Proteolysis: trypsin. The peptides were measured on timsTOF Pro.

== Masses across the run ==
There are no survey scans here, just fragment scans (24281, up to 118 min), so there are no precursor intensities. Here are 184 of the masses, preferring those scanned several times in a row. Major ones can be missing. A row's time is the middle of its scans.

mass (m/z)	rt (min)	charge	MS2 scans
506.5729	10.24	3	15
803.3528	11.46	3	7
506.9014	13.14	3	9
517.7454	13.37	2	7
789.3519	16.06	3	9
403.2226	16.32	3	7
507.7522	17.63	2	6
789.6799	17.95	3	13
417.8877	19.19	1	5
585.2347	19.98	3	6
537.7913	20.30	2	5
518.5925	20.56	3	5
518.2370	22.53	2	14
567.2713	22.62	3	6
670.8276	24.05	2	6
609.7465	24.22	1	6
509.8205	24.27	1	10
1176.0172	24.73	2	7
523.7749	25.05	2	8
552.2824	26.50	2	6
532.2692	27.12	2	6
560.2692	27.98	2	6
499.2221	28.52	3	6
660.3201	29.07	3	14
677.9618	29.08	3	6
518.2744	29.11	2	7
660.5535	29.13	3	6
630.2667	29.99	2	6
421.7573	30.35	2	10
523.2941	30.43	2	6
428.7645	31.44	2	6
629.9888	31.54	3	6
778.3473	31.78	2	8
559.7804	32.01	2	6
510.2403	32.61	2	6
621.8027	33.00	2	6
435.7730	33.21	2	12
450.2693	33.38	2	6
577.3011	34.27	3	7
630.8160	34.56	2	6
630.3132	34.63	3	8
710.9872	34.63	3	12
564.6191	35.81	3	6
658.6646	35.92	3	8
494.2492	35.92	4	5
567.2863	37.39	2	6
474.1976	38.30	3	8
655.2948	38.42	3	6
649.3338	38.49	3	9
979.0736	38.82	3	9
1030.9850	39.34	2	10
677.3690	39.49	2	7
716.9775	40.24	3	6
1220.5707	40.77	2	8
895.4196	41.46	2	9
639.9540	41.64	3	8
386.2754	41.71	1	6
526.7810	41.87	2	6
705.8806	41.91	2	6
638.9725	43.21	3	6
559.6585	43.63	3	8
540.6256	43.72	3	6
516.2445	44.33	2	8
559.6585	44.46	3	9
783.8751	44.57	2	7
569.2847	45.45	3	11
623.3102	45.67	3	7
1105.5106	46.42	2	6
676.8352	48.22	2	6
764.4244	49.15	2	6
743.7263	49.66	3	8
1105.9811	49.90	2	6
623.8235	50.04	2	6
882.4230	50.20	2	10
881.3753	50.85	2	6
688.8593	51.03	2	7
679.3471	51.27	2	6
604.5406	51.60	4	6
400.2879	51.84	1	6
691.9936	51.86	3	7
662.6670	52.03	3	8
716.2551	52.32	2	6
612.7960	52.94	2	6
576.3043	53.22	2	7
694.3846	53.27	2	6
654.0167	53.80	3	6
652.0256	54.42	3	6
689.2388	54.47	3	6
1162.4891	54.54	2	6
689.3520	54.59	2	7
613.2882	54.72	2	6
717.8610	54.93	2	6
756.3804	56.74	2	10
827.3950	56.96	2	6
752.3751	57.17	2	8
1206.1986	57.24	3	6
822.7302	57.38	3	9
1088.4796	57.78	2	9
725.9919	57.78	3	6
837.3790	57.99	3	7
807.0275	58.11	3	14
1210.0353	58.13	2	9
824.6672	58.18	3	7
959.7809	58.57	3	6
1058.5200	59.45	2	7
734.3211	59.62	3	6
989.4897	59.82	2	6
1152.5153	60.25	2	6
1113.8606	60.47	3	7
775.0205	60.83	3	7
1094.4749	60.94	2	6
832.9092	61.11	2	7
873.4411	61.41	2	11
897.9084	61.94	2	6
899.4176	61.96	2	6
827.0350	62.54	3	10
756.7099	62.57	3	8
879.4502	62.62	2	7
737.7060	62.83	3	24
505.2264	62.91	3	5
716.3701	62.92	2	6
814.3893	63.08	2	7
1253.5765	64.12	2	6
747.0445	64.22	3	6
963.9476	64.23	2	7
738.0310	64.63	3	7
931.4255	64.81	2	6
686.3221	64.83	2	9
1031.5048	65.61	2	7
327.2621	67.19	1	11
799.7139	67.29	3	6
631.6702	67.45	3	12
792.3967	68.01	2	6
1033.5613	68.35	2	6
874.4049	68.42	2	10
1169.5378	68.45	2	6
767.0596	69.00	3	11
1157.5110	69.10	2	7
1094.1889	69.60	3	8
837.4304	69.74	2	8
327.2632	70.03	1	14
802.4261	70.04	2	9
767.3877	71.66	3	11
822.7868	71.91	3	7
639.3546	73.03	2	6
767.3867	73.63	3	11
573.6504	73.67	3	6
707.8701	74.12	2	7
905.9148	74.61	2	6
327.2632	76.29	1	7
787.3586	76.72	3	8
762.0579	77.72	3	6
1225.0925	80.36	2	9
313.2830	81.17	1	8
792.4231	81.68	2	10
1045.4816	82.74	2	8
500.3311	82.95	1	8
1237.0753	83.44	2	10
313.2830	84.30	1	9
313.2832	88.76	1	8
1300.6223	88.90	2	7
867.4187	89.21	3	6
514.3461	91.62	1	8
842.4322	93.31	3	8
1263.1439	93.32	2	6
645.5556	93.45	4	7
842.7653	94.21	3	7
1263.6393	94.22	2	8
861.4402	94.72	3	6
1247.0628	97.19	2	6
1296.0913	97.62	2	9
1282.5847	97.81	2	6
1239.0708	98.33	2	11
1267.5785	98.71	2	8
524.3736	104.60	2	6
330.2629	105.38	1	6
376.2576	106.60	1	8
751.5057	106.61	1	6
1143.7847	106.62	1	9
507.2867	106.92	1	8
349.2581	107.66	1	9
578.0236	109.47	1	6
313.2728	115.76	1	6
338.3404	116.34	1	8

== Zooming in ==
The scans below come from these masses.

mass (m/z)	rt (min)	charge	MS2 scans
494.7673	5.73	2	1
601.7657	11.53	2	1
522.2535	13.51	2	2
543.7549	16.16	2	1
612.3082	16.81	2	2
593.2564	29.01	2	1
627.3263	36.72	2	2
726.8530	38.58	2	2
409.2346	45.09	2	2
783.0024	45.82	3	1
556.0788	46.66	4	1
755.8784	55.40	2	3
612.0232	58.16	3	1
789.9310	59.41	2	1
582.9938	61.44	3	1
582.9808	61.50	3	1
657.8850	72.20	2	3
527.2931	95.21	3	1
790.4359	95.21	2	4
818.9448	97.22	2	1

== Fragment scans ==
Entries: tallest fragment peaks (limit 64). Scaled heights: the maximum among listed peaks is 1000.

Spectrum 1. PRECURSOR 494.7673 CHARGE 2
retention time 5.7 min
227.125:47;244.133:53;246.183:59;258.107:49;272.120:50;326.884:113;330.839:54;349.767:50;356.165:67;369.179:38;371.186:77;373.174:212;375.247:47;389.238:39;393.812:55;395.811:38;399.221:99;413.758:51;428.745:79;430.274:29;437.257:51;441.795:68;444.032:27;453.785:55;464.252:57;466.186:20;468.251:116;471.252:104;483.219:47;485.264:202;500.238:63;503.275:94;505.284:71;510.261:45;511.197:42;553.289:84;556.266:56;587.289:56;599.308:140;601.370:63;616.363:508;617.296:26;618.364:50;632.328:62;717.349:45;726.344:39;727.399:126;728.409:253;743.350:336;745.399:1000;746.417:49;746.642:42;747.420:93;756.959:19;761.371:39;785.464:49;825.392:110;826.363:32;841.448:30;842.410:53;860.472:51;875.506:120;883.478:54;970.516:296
Peptide: DKEIEQVK
Probability: 99%
Competing matches: n/a
Interpreted peaks: 745.399 y6; 616.363 y5; 743.350 b6; 373.174 b3; 485.264 y4-H2O; 727.399 y6-H2O; 468.251 b4-H2O; 825.392 b7-NH3; 503.275 y4; 428.745 y7-NH3++; 246.183 y2; 244.133 b2; 842.410 b7; 437.257 y7++; 258.107 int EQ; 726.344 b6-NH3

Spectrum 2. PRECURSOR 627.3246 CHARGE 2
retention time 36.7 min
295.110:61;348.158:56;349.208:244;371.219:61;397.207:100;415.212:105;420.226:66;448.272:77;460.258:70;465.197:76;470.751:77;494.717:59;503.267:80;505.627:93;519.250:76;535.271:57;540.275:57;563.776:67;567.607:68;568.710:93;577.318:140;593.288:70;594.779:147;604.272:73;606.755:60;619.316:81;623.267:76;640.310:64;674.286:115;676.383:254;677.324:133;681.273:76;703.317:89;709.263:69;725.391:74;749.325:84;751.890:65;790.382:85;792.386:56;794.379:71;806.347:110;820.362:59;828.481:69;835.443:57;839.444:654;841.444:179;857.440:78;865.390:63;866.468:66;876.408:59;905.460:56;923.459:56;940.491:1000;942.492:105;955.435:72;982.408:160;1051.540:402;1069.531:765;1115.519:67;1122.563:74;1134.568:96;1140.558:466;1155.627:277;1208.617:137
Peptide: IAETYVEVTTK
Probability: 90%
Competing matches: n/a
Interpreted peaks: 940.491 y8; 1069.531 y9; 839.444 y7; 1140.558 y10; 1051.540 y9-H2O; 676.383 y6; 349.208 y3; 577.318 y5; 415.212 b4; 397.207 b4-H2O; 470.751 y8++; 448.272 y4; 465.197 int AETY; 1122.563 y10-H2O; 420.226 y7++; 535.271 y9++; 923.459 y8-NH3; 905.460 b8

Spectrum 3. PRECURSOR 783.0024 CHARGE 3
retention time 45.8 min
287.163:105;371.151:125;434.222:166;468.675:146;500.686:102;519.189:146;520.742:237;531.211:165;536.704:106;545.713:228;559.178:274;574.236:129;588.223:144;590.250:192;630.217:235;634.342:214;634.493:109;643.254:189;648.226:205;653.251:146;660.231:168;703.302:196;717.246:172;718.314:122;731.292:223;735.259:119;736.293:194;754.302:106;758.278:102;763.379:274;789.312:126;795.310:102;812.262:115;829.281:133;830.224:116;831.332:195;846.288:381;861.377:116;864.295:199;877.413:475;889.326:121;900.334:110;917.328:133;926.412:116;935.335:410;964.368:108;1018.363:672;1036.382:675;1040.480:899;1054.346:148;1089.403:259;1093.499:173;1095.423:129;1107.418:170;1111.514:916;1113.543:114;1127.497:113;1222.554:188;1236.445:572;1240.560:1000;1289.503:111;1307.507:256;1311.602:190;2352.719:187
Peptide: EM[Oxidation]ANDASEATAEAYNETVEGTK
Probability: 99%
Competing matches: n/a
Interpreted peaks: 1240.560 y11; 1111.514 y10; 1040.480 y9; 1036.382 b10; 1018.363 b10-H2O; 1236.445 b12; 877.413 y8; 935.335 b9; 846.288 b8-H2O; 559.178 b5-H2O; 763.379 y7; 1089.403 b11-H2O; 1307.507 b13; 520.742 y9++; 630.217 b6-H2O; 634.342 y6; 648.226 b6; 864.295 b8; 1311.602 y12; 1222.554 y11-H2O; 1093.499 y10-H2O; 717.246 b7-H2O; 1107.418 b11; 434.222 y4; 917.328 b9-H2O; 735.259 b7; 1289.503 b13-H2O

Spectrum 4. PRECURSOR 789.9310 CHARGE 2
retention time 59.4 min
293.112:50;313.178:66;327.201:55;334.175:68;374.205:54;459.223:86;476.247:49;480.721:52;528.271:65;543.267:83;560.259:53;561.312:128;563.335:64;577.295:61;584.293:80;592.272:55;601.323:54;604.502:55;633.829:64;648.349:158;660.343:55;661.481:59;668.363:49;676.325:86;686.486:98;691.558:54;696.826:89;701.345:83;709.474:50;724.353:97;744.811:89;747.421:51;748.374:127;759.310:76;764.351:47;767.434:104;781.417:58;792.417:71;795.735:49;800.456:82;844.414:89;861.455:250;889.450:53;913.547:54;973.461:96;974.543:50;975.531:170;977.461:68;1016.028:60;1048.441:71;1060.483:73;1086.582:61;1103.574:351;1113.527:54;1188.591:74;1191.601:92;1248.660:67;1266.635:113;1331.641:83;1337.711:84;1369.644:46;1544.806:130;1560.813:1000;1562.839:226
Peptide: QIAYELNVSEATIK
Probability: 90%
Competing matches: n/a
Interpreted peaks: 1103.574 y10; 861.455 y8; 648.349 y6; 561.312 y5; 1266.635 y11; 459.223 b4-NH3; 1337.711 y12; 701.345 b6-NH3; 1248.660 y11-H2O; 313.178 b3; 633.829 y11++; 1086.582 y10-NH3; 781.417 p-NH3++; 660.343 y12-H2O++; 327.201 int LNV; 747.421 y7; 974.543 y9; 476.247 b4

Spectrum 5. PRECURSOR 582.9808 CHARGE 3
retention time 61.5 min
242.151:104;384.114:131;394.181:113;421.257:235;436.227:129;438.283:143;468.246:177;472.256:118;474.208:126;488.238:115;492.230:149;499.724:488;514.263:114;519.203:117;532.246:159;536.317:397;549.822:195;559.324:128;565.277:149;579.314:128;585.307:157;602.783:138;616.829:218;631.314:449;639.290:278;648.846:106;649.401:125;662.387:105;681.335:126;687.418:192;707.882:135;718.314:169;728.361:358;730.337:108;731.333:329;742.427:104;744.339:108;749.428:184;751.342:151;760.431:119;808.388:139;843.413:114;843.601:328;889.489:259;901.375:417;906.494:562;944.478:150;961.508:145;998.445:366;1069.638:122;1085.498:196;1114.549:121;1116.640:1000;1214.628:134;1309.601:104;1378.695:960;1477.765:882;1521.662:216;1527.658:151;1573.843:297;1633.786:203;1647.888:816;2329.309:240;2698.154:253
Peptide: VGIVM[Oxidation]DPIEQINFKK
Probability: 99%
Competing matches: n/a
Interpreted peaks: 1116.640 y9; 1378.695 y11; 1477.765 y12; 1647.888 y14; 906.494 y7; 631.314 b6; 536.317 y4; 728.361 b7; 1573.843 y13-NH3; 549.822 y9-H2O++; 468.246 int PIEQ; 1214.628 y10-NH3; 681.335 y11-NH3++; 649.401 y5; 760.431 y6-NH3; 242.151 int QI

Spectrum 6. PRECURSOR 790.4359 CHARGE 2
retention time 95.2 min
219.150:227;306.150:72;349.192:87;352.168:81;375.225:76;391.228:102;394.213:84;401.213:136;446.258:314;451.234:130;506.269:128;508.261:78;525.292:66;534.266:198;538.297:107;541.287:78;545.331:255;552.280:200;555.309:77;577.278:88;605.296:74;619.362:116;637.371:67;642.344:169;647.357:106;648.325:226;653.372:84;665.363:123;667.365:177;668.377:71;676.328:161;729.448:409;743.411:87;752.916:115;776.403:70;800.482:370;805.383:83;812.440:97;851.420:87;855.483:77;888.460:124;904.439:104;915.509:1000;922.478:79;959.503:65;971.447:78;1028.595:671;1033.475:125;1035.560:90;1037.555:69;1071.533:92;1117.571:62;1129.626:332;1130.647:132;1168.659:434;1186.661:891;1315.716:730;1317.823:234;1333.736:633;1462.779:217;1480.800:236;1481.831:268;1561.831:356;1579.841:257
Peptide: VFFGTLDAAIVALDK
Probability: 99%
Competing matches: n/a
Interpreted peaks: 915.509 y9; 1186.661 y12; 1315.716 y13-H2O; 1028.595 y10; 1333.736 y13; 1168.659 y12-H2O; 729.448 y7; 800.482 y8; 1129.626 y11; 446.258 y4; 545.331 y5; 1480.800 y14; 219.150 a2; 1462.779 y14-H2O; 552.280 b5; 534.266 b5-H2O; 667.365 y13++; 451.234 b4; 665.363 b6; 647.357 b6-H2O; 904.439 b9-H2O; 1035.560 b10; 851.420 b8; 394.213 b3; 922.478 b9; 375.225 y3; 637.371 a6

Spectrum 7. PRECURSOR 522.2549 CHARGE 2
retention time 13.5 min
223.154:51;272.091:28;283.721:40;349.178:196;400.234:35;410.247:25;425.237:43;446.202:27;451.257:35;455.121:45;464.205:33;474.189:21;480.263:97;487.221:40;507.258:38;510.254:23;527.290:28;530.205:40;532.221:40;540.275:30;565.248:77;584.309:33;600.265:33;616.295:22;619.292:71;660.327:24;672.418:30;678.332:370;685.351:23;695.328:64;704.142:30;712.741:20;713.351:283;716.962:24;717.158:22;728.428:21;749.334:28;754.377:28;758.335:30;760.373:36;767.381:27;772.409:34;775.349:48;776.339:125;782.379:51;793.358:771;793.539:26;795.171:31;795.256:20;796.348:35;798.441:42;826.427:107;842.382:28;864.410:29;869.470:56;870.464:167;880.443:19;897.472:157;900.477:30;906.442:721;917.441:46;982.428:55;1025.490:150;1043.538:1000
Peptide: HLDC[Carbamidomethyl]NRTK
Probability: 95%
Competing matches: n/a
Interpreted peaks: 793.358 y6; 906.442 y7; 678.332 y5; 776.339 y6-NH3; 223.154 a2; 775.349 y6-H2O; 796.348 b6; 660.327 y5-H2O

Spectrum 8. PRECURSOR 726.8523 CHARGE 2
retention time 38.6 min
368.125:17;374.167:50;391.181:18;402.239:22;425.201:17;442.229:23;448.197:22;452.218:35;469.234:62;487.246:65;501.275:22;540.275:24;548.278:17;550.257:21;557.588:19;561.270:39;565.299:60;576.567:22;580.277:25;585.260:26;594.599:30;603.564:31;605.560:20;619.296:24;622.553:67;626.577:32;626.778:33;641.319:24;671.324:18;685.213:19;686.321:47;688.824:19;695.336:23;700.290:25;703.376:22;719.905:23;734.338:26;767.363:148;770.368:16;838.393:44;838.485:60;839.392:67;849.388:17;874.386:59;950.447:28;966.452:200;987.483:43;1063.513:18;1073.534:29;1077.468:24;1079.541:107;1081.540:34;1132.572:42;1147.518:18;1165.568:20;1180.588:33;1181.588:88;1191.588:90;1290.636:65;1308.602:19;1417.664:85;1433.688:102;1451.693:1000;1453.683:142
Peptide: SGQTLQASDYLNR
Probability: 99%
Competing matches: n/a
Interpreted peaks: 966.452 y8; 767.363 y6; 1079.541 y9; 487.246 b5; 1290.636 y11-H2O; 469.234 b5-H2O; 565.299 y4; 374.167 b4; 838.393 y7; 1180.588 y10; 540.275 y9++; 402.239 y3; 1147.518 b11-NH3; 548.278 y4-NH3

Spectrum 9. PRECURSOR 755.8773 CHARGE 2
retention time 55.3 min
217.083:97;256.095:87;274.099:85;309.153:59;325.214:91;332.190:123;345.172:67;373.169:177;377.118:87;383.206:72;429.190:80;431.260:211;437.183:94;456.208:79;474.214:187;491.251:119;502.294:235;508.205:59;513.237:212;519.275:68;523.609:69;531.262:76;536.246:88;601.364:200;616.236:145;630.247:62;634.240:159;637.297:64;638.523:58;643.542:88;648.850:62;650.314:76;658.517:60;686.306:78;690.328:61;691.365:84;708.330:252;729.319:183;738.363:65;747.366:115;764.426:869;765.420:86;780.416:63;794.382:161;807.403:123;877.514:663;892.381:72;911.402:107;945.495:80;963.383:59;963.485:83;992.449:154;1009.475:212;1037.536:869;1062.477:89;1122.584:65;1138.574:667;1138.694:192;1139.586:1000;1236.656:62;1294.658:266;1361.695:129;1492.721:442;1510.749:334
Peptide: DTGVTC[Carbamidomethyl]IYVAVGQK
Probability: 99%
Competing matches: n/a
Interpreted peaks: 764.426 y7; 1037.536 y9; 1138.574 y10; 877.514 y8; 1510.749 p; 1294.658 y12; 502.294 y5; 1009.475 b9; 431.260 y4; 601.364 y6; 474.214 b5; 729.319 b7-H2O; 373.169 b4; 634.240 b6; 616.236 b6-H2O; 332.190 y3; 747.366 p-NH3++; 217.083 b2; 437.183 int C[Carbamidomethyl]IY; 1062.477 b10-H2O; 536.246 int C[Carbamidomethyl]IYV; 256.095 b3-H2O; 274.099 b3; 456.208 b5-H2O; 892.381 b8-H2O; 519.275 y9++; 345.172 a4

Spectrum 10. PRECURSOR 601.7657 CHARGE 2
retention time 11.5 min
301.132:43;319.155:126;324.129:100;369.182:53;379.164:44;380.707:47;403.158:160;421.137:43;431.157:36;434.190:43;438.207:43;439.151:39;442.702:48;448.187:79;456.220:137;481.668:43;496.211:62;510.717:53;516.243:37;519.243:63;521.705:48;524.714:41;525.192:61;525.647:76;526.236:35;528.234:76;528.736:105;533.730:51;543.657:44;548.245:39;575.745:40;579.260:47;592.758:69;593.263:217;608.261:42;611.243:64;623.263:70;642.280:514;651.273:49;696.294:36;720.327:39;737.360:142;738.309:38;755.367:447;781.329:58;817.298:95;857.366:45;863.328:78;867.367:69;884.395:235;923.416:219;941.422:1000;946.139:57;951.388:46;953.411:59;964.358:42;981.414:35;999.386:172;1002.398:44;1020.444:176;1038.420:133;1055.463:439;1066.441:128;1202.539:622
Peptide: FNGELGEHDGK
Probability: 90%
Competing matches: n/a
Interpreted peaks: 941.422 y9; 1202.539 p; 642.280 y6; 755.367 y7; 1055.463 y10; 884.395 b8; 923.416 y9-H2O; 593.263 p-NH3++; 737.360 y7-H2O; 456.220 y4; 1038.420 b10-H2O; 319.155 y3; 324.129 int GEH; 448.187 b4; 528.234 y10++; 867.367 b8-NH3; 519.243 y10-H2O++; 369.182 y7-H2O++; 442.702 b8++; 438.207 y4-H2O; 434.190 b8-NH3++; 301.132 b3-H2O; 431.157 b4-NH3; 981.414 b9-H2O

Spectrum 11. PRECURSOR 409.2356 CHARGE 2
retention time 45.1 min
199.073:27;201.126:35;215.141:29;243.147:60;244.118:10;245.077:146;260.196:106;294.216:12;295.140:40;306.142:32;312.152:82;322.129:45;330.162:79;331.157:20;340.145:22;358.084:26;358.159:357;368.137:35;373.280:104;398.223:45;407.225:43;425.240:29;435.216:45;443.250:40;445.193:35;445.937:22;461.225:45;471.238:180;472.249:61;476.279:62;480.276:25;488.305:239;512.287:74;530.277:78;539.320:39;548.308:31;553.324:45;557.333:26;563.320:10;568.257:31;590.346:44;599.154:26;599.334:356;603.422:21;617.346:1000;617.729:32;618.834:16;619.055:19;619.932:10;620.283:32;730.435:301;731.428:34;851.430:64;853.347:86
Peptide: SLEDIIK
Probability: 98%
Competing matches: n/a
Interpreted peaks: 617.346 y5; 358.159 int LED; 599.334 y5-H2O; 730.435 y6; 488.305 y4; 245.077 int ED; 260.196 y2; 373.280 y3; 312.152 b3-H2O; 330.162 b3; 201.126 b2; 445.193 b4

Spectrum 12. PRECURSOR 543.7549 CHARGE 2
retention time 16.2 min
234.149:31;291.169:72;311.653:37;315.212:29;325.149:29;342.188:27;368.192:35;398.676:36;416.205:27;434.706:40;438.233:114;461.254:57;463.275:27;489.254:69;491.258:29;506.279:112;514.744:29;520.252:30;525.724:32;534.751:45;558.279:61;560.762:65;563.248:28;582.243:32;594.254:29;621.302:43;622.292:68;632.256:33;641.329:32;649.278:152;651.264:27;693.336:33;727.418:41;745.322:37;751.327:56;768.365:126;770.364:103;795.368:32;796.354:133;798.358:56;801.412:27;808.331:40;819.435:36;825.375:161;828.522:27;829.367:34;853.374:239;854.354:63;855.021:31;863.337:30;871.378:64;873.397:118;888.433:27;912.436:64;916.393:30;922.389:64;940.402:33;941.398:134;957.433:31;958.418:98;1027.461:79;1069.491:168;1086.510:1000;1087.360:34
Peptide: RAGGFC[Carbamidomethyl]FGSK
Probability: 99%
Competing matches: n/a
Interpreted peaks: 1086.510 p; 853.374 b8; 825.375 a8; 649.278 b6; 796.354 b7; 438.233 y4; 291.169 y3; 489.254 b5; 922.389 b9-H2O; 534.751 p-H2O++; 745.322 y6; 398.676 b7++; 940.402 b9; 632.256 b6-NH3; 234.149 y2; 325.149 b6++; 342.188 b4

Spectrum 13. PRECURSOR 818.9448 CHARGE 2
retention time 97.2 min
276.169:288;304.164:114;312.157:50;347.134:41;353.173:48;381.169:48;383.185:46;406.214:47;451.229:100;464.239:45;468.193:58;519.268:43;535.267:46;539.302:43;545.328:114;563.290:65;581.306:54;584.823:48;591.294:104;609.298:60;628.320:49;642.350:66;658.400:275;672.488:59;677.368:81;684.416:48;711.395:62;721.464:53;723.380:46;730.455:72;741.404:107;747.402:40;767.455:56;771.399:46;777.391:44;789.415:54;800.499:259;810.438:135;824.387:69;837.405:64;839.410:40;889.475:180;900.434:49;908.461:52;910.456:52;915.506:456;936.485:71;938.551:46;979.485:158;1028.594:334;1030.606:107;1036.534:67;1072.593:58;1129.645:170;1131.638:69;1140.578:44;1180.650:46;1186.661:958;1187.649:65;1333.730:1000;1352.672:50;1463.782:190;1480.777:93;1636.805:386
Compared with scan 6, this peptide measures about 57.02 Da heavier. Recurring here: scan 6's y5, y8, y9, y10, y11, y12, y13 and y14. Shifted by that mass: scan 6's b3 to 451.229, b5 to 609.298, b9 to 979.485.
Peptide: [Carbamidomethyl]-VFFGTLDAAIVALDK
Probability: 80%
Competing matches: n/a
Interpreted peaks: 1333.730 y13; 1186.661 y12; 915.506 y9; 1028.594 y10; 276.169 a2; 800.499 y8; 1463.782 y14-NH3; 1129.645 y11; 979.485 b9; 810.438 p-NH3++; 304.164 b2; 545.328 y5; 591.294 b5-H2O; 451.229 b3; 1480.777 y14; 837.405 b7; 609.298 b5; 581.306 a5; 908.461 b8; 584.823 y12-H2O++

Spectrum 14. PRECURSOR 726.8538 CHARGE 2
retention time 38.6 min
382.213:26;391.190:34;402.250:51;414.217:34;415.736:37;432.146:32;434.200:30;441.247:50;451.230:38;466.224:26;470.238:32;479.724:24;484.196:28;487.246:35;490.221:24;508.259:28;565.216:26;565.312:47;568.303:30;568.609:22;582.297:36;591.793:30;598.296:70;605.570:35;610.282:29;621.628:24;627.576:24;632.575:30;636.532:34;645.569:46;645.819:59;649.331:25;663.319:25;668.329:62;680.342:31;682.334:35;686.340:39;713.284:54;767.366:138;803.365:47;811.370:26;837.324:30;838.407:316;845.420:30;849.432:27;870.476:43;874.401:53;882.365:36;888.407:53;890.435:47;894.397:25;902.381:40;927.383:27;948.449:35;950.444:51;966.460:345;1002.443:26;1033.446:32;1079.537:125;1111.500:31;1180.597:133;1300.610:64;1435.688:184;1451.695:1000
Same precursor as scan 8 and at about the same time. The peaks in common include that scan's b5, y3, y4, y6, y7, y8, y9 and y10.
Peptide: SGQTLQASDYLNR
Probability: 99%
Competing matches: n/a
Interpreted peaks: 966.460 y8; 838.407 y7; 767.366 y6; 1180.597 y10; 1079.537 y9; 668.329 b7-H2O; 645.819 y11-H2O++; 888.407 b9; 402.250 y3; 565.312 y4; 686.340 b7; 582.297 y10-NH3++; 487.246 b5; 948.449 y8-H2O; 1033.446 b10-H2O; 680.342 y5; 663.319 y5-NH3

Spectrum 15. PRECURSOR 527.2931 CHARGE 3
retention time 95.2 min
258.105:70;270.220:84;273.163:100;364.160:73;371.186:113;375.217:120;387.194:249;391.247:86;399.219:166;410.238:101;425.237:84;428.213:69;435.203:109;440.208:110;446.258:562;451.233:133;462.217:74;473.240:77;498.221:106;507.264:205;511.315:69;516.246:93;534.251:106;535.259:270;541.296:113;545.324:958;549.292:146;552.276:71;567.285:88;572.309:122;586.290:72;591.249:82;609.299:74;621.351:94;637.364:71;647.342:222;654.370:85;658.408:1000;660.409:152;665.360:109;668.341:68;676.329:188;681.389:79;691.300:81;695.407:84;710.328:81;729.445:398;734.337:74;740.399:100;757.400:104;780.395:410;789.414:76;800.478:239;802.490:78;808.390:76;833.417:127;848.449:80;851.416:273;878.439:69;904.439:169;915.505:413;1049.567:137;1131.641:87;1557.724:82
Same neutral mass as scan 6, at another charge and at about the same time. The peaks in common include that scan's b6, b8, y3, y4, y5, y7, y8 and y9.
Peptide: VFFGTLDAAIVALDK
Probability: 99%
Competing matches: n/a
Interpreted peaks: 658.408 y6; 545.324 y5; 446.258 y4; 915.505 y9; 780.395 b7; 729.445 y7; 851.416 b8; 800.478 y8; 647.342 b6-H2O; 904.439 b9-H2O; 399.219 int VALD; 451.233 b4; 833.417 b8-H2O; 375.217 y3; 371.186 int LDAA; 665.360 b6; 273.163 y5++; 552.276 b5; 637.364 a6; 258.105 int DAA

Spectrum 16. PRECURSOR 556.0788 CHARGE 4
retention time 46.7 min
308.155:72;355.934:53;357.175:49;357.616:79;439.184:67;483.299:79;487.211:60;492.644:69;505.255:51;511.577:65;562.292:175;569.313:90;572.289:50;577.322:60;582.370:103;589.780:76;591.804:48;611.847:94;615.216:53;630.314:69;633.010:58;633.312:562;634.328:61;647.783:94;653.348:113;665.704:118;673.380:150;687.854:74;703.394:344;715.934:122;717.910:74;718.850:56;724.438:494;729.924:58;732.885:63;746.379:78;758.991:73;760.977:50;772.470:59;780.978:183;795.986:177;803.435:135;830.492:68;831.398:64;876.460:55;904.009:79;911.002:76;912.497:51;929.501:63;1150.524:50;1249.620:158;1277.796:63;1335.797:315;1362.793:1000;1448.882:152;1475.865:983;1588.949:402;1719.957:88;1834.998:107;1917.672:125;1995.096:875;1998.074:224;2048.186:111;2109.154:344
Peptide: LIVAVGRRPQTNGLLAGDSGVK
Probability: 80%
Competing matches: n/a
Interpreted peaks: 1362.793 b13; 1475.865 b14; 1995.096 y20; 633.312 y7; 1588.949 b15; 703.394 y21+++; 673.380 b13-NH3++; 665.704 y20+++; 904.009 y18-H2O++; 308.155 y7-H2O++; 830.492 b16++; 729.924 b14-NH3++; 505.255 y5; 357.175 int LAGD

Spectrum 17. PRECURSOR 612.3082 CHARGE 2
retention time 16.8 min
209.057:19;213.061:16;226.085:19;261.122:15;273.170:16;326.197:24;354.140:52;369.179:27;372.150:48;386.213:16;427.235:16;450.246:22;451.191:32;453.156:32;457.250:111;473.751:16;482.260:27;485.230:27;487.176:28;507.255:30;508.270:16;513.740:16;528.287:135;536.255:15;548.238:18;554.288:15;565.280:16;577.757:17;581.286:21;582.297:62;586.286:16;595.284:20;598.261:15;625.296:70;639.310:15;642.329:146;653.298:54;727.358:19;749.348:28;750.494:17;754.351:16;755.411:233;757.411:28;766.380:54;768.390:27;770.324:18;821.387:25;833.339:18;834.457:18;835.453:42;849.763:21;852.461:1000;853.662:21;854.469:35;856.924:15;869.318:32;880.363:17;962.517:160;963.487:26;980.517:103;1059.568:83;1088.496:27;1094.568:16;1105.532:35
Peptide: ENQPLNAANPR
Probability: 99%
Competing matches: n/a
Interpreted peaks: 852.461 y8; 755.411 y7; 642.329 y6; 528.287 y5; 457.250 y4; 980.517 y9; 354.140 b3-H2O; 372.150 b3; 451.191 b4-H2O; 749.348 b7-H2O; 386.213 y3; 1094.568 y10

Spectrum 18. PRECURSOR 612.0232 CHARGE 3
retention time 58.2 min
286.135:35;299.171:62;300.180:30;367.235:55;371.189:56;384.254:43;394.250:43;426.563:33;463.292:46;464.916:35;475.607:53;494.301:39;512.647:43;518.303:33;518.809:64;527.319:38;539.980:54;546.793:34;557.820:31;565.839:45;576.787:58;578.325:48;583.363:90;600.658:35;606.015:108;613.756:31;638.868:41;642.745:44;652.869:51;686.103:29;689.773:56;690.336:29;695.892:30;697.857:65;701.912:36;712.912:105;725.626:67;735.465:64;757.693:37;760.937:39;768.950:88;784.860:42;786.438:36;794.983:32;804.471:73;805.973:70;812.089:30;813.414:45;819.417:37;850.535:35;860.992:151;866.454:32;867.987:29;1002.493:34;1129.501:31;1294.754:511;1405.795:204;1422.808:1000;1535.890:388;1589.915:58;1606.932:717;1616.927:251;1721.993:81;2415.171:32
Peptide: LNAIQELQGNRPIIVR
Probability: 90%
Competing matches: n/a
Interpreted peaks: 1422.808 y12; 1606.932 y14; 1294.754 y11; 1535.890 y13; 1405.795 y12-NH3; 860.992 y15++; 606.015 p-H2O+++; 583.363 y10++; 299.171 b3; 1589.915 y14-NH3; 371.189 int IQE; 394.250 b4-H2O; 638.868 y11-H2O++; 850.535 y7-NH3; 518.303 y9-NH3++

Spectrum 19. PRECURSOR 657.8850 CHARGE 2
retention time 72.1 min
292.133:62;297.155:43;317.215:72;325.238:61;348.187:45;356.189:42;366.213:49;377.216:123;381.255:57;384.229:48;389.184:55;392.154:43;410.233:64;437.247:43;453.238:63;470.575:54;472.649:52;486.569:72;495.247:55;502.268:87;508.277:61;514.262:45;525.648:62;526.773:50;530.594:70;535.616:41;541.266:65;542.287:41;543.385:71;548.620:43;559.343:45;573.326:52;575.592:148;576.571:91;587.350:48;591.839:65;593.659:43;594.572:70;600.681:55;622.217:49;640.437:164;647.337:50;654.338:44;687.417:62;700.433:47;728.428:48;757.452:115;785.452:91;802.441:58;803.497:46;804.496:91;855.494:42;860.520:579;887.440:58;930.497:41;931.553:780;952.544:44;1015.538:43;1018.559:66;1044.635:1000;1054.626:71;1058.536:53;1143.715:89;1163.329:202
Peptide: NGVIAGYPLIGLK
Probability: 99%
Competing matches: n/a
Interpreted peaks: 1044.635 y10; 931.553 y9; 860.520 y8; 640.437 y6; 1143.715 y11; 317.215 y3; 543.385 y5; 495.247 b6-NH3; 366.213 b4-H2O; 384.229 b4; 803.497 y7; 437.247 b5-H2O

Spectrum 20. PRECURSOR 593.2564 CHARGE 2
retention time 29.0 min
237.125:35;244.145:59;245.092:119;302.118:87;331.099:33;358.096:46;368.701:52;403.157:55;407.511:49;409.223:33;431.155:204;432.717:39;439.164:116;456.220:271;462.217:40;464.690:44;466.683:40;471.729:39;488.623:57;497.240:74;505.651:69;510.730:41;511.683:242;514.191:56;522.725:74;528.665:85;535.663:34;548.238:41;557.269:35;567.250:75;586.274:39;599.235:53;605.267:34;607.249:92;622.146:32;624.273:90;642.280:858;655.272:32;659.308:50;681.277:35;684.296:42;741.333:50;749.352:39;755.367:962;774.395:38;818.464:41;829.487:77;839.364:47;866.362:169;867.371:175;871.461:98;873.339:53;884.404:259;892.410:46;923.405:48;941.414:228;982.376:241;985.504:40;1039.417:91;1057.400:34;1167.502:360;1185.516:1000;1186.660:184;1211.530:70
Relative to scan 10, the neutral mass is about 17.02 Da lighter. Recurring here: scan 10's y4, y6, y7 and y9. Shifted by that mass: that scan's b8 to 867.371.
Peptide: FN[Ammonia-loss]GELGEHDGK
Probability: 75%
Competing matches: n/a
Interpreted peaks: 1185.516 p; 755.367 y7; 642.280 y6; 456.220 y4; 884.404 y8; 982.376 b9; 941.414 y9; 431.155 b4; 867.371 b8; 245.092 b2; 1039.417 b10; 624.273 y6-H2O; 302.118 b3; 567.250 y5-H2O; 923.405 y9-H2O; 839.364 a8; 510.730 y10-H2O++; 462.217 y9-H2O++

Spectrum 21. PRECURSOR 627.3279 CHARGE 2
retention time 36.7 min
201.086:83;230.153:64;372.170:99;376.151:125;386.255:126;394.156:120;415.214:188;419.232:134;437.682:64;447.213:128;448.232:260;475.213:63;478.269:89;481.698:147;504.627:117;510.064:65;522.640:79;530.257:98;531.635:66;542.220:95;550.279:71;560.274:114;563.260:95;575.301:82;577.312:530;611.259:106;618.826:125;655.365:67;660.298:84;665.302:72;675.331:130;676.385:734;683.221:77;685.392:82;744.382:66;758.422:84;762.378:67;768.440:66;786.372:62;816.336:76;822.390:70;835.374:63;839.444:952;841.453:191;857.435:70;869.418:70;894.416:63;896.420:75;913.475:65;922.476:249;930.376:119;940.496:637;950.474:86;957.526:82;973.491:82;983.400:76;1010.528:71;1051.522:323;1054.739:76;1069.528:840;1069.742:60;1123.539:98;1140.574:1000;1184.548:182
Same precursor as scan 2 and at about the same time. The peaks in common include that scan's b4, y5, y6, y7, y8, y9 and y10.
Peptide: IAETYVEVTTK
Probability: 99%
Competing matches: n/a
Interpreted peaks: 1140.574 y10; 839.444 y7; 1069.528 y9; 676.385 y6; 940.496 y8; 577.312 y5; 1051.522 y9-H2O; 922.476 y8-H2O; 415.214 b4; 618.826 p-NH3++; 394.156 int ETY; 560.274 b5-H2O; 1123.539 y10-NH3; 201.086 int AE; 230.153 y2-H2O

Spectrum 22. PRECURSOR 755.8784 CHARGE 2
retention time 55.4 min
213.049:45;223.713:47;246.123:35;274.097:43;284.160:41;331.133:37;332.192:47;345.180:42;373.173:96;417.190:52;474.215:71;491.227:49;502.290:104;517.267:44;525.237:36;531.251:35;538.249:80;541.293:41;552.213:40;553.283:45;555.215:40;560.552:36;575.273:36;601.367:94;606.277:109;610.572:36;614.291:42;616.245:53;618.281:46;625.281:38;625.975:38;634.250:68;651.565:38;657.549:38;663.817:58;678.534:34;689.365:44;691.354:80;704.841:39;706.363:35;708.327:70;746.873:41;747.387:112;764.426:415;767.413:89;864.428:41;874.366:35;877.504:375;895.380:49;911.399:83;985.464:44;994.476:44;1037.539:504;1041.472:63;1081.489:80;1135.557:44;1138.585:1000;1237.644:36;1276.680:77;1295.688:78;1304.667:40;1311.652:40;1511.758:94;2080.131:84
The same precursor as scan 9 and at about the same time. Shared peaks include that scan's b6, y3, y5, y6, y7, y8, y9 and y10.
Peptide: DTGVTC[Carbamidomethyl]IYVAVGQK
Probability: 99%
Competing matches: n/a
Interpreted peaks: 1138.585 y10; 1037.539 y9; 764.426 y7; 877.504 y8; 747.387 y7-NH3; 502.290 y5; 373.173 b4; 601.367 y6; 1276.680 y12-H2O; 474.215 b5; 634.250 b6; 616.245 b6-H2O; 332.192 y3; 689.365 y13-H2O++; 274.097 b3; 746.873 p-H2O++; 1237.644 y11

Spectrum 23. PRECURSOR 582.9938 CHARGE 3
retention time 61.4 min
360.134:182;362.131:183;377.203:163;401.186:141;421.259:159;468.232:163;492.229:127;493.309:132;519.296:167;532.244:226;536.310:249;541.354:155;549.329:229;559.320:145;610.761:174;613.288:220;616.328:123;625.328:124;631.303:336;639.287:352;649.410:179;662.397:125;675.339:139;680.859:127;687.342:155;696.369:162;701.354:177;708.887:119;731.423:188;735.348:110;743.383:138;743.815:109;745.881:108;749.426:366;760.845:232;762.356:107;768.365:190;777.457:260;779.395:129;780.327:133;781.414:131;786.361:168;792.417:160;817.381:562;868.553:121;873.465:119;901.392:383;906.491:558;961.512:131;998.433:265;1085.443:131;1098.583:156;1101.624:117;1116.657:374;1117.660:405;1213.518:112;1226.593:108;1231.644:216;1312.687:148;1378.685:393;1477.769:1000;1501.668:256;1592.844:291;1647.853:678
Same precursor as scan 5 and at about the same time. Shared peaks include scan 5's b6, y4, y7, y11, y12 and y14.
Peptide: VGIVM[Oxidation]DPIEQINFKK
Probability: 90%
Competing matches: n/a
Interpreted peaks: 1477.769 y12; 1647.853 y14; 906.491 y7; 1378.685 y11; 631.303 b6; 777.457 y6; 536.310 y4; 613.288 b6-H2O; 1231.644 y10; 362.131 int VM[Oxidation]D; 616.328 y10++

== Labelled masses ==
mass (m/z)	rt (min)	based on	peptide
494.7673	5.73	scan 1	DKEIEQVK
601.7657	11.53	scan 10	FNGELGEHDGK
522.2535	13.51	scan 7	HLDC[Carbamidomethyl]NRTK
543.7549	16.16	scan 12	RAGGFC[Carbamidomethyl]FGSK
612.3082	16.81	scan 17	ENQPLNAANPR
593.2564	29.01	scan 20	FN[Ammonia-loss]GELGEHDGK (uncertain)
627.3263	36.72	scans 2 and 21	IAETYVEVTTK
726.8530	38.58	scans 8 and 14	SGQTLQASDYLNR
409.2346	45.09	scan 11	SLEDIIK
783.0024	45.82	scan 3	EM[Oxidation]ANDASEATAEAYNETVEGTK
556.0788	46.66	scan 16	LIVAVGRRPQTNGLLAGDSGVK (uncertain)
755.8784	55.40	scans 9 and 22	DTGVTC[Carbamidomethyl]IYVAVGQK
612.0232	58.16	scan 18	LNAIQELQGNRPIIVR
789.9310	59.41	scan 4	QIAYELNVSEATIK
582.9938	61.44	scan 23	VGIVM[Oxidation]DPIEQINFKK
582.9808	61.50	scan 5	VGIVM[Oxidation]DPIEQINFKK
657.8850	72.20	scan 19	NGVIAGYPLIGLK
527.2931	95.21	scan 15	VFFGTLDAAIVALDK
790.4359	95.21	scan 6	VFFGTLDAAIVALDK
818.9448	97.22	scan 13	[Carbamidomethyl]-VFFGTLDAAIVALDK (uncertain)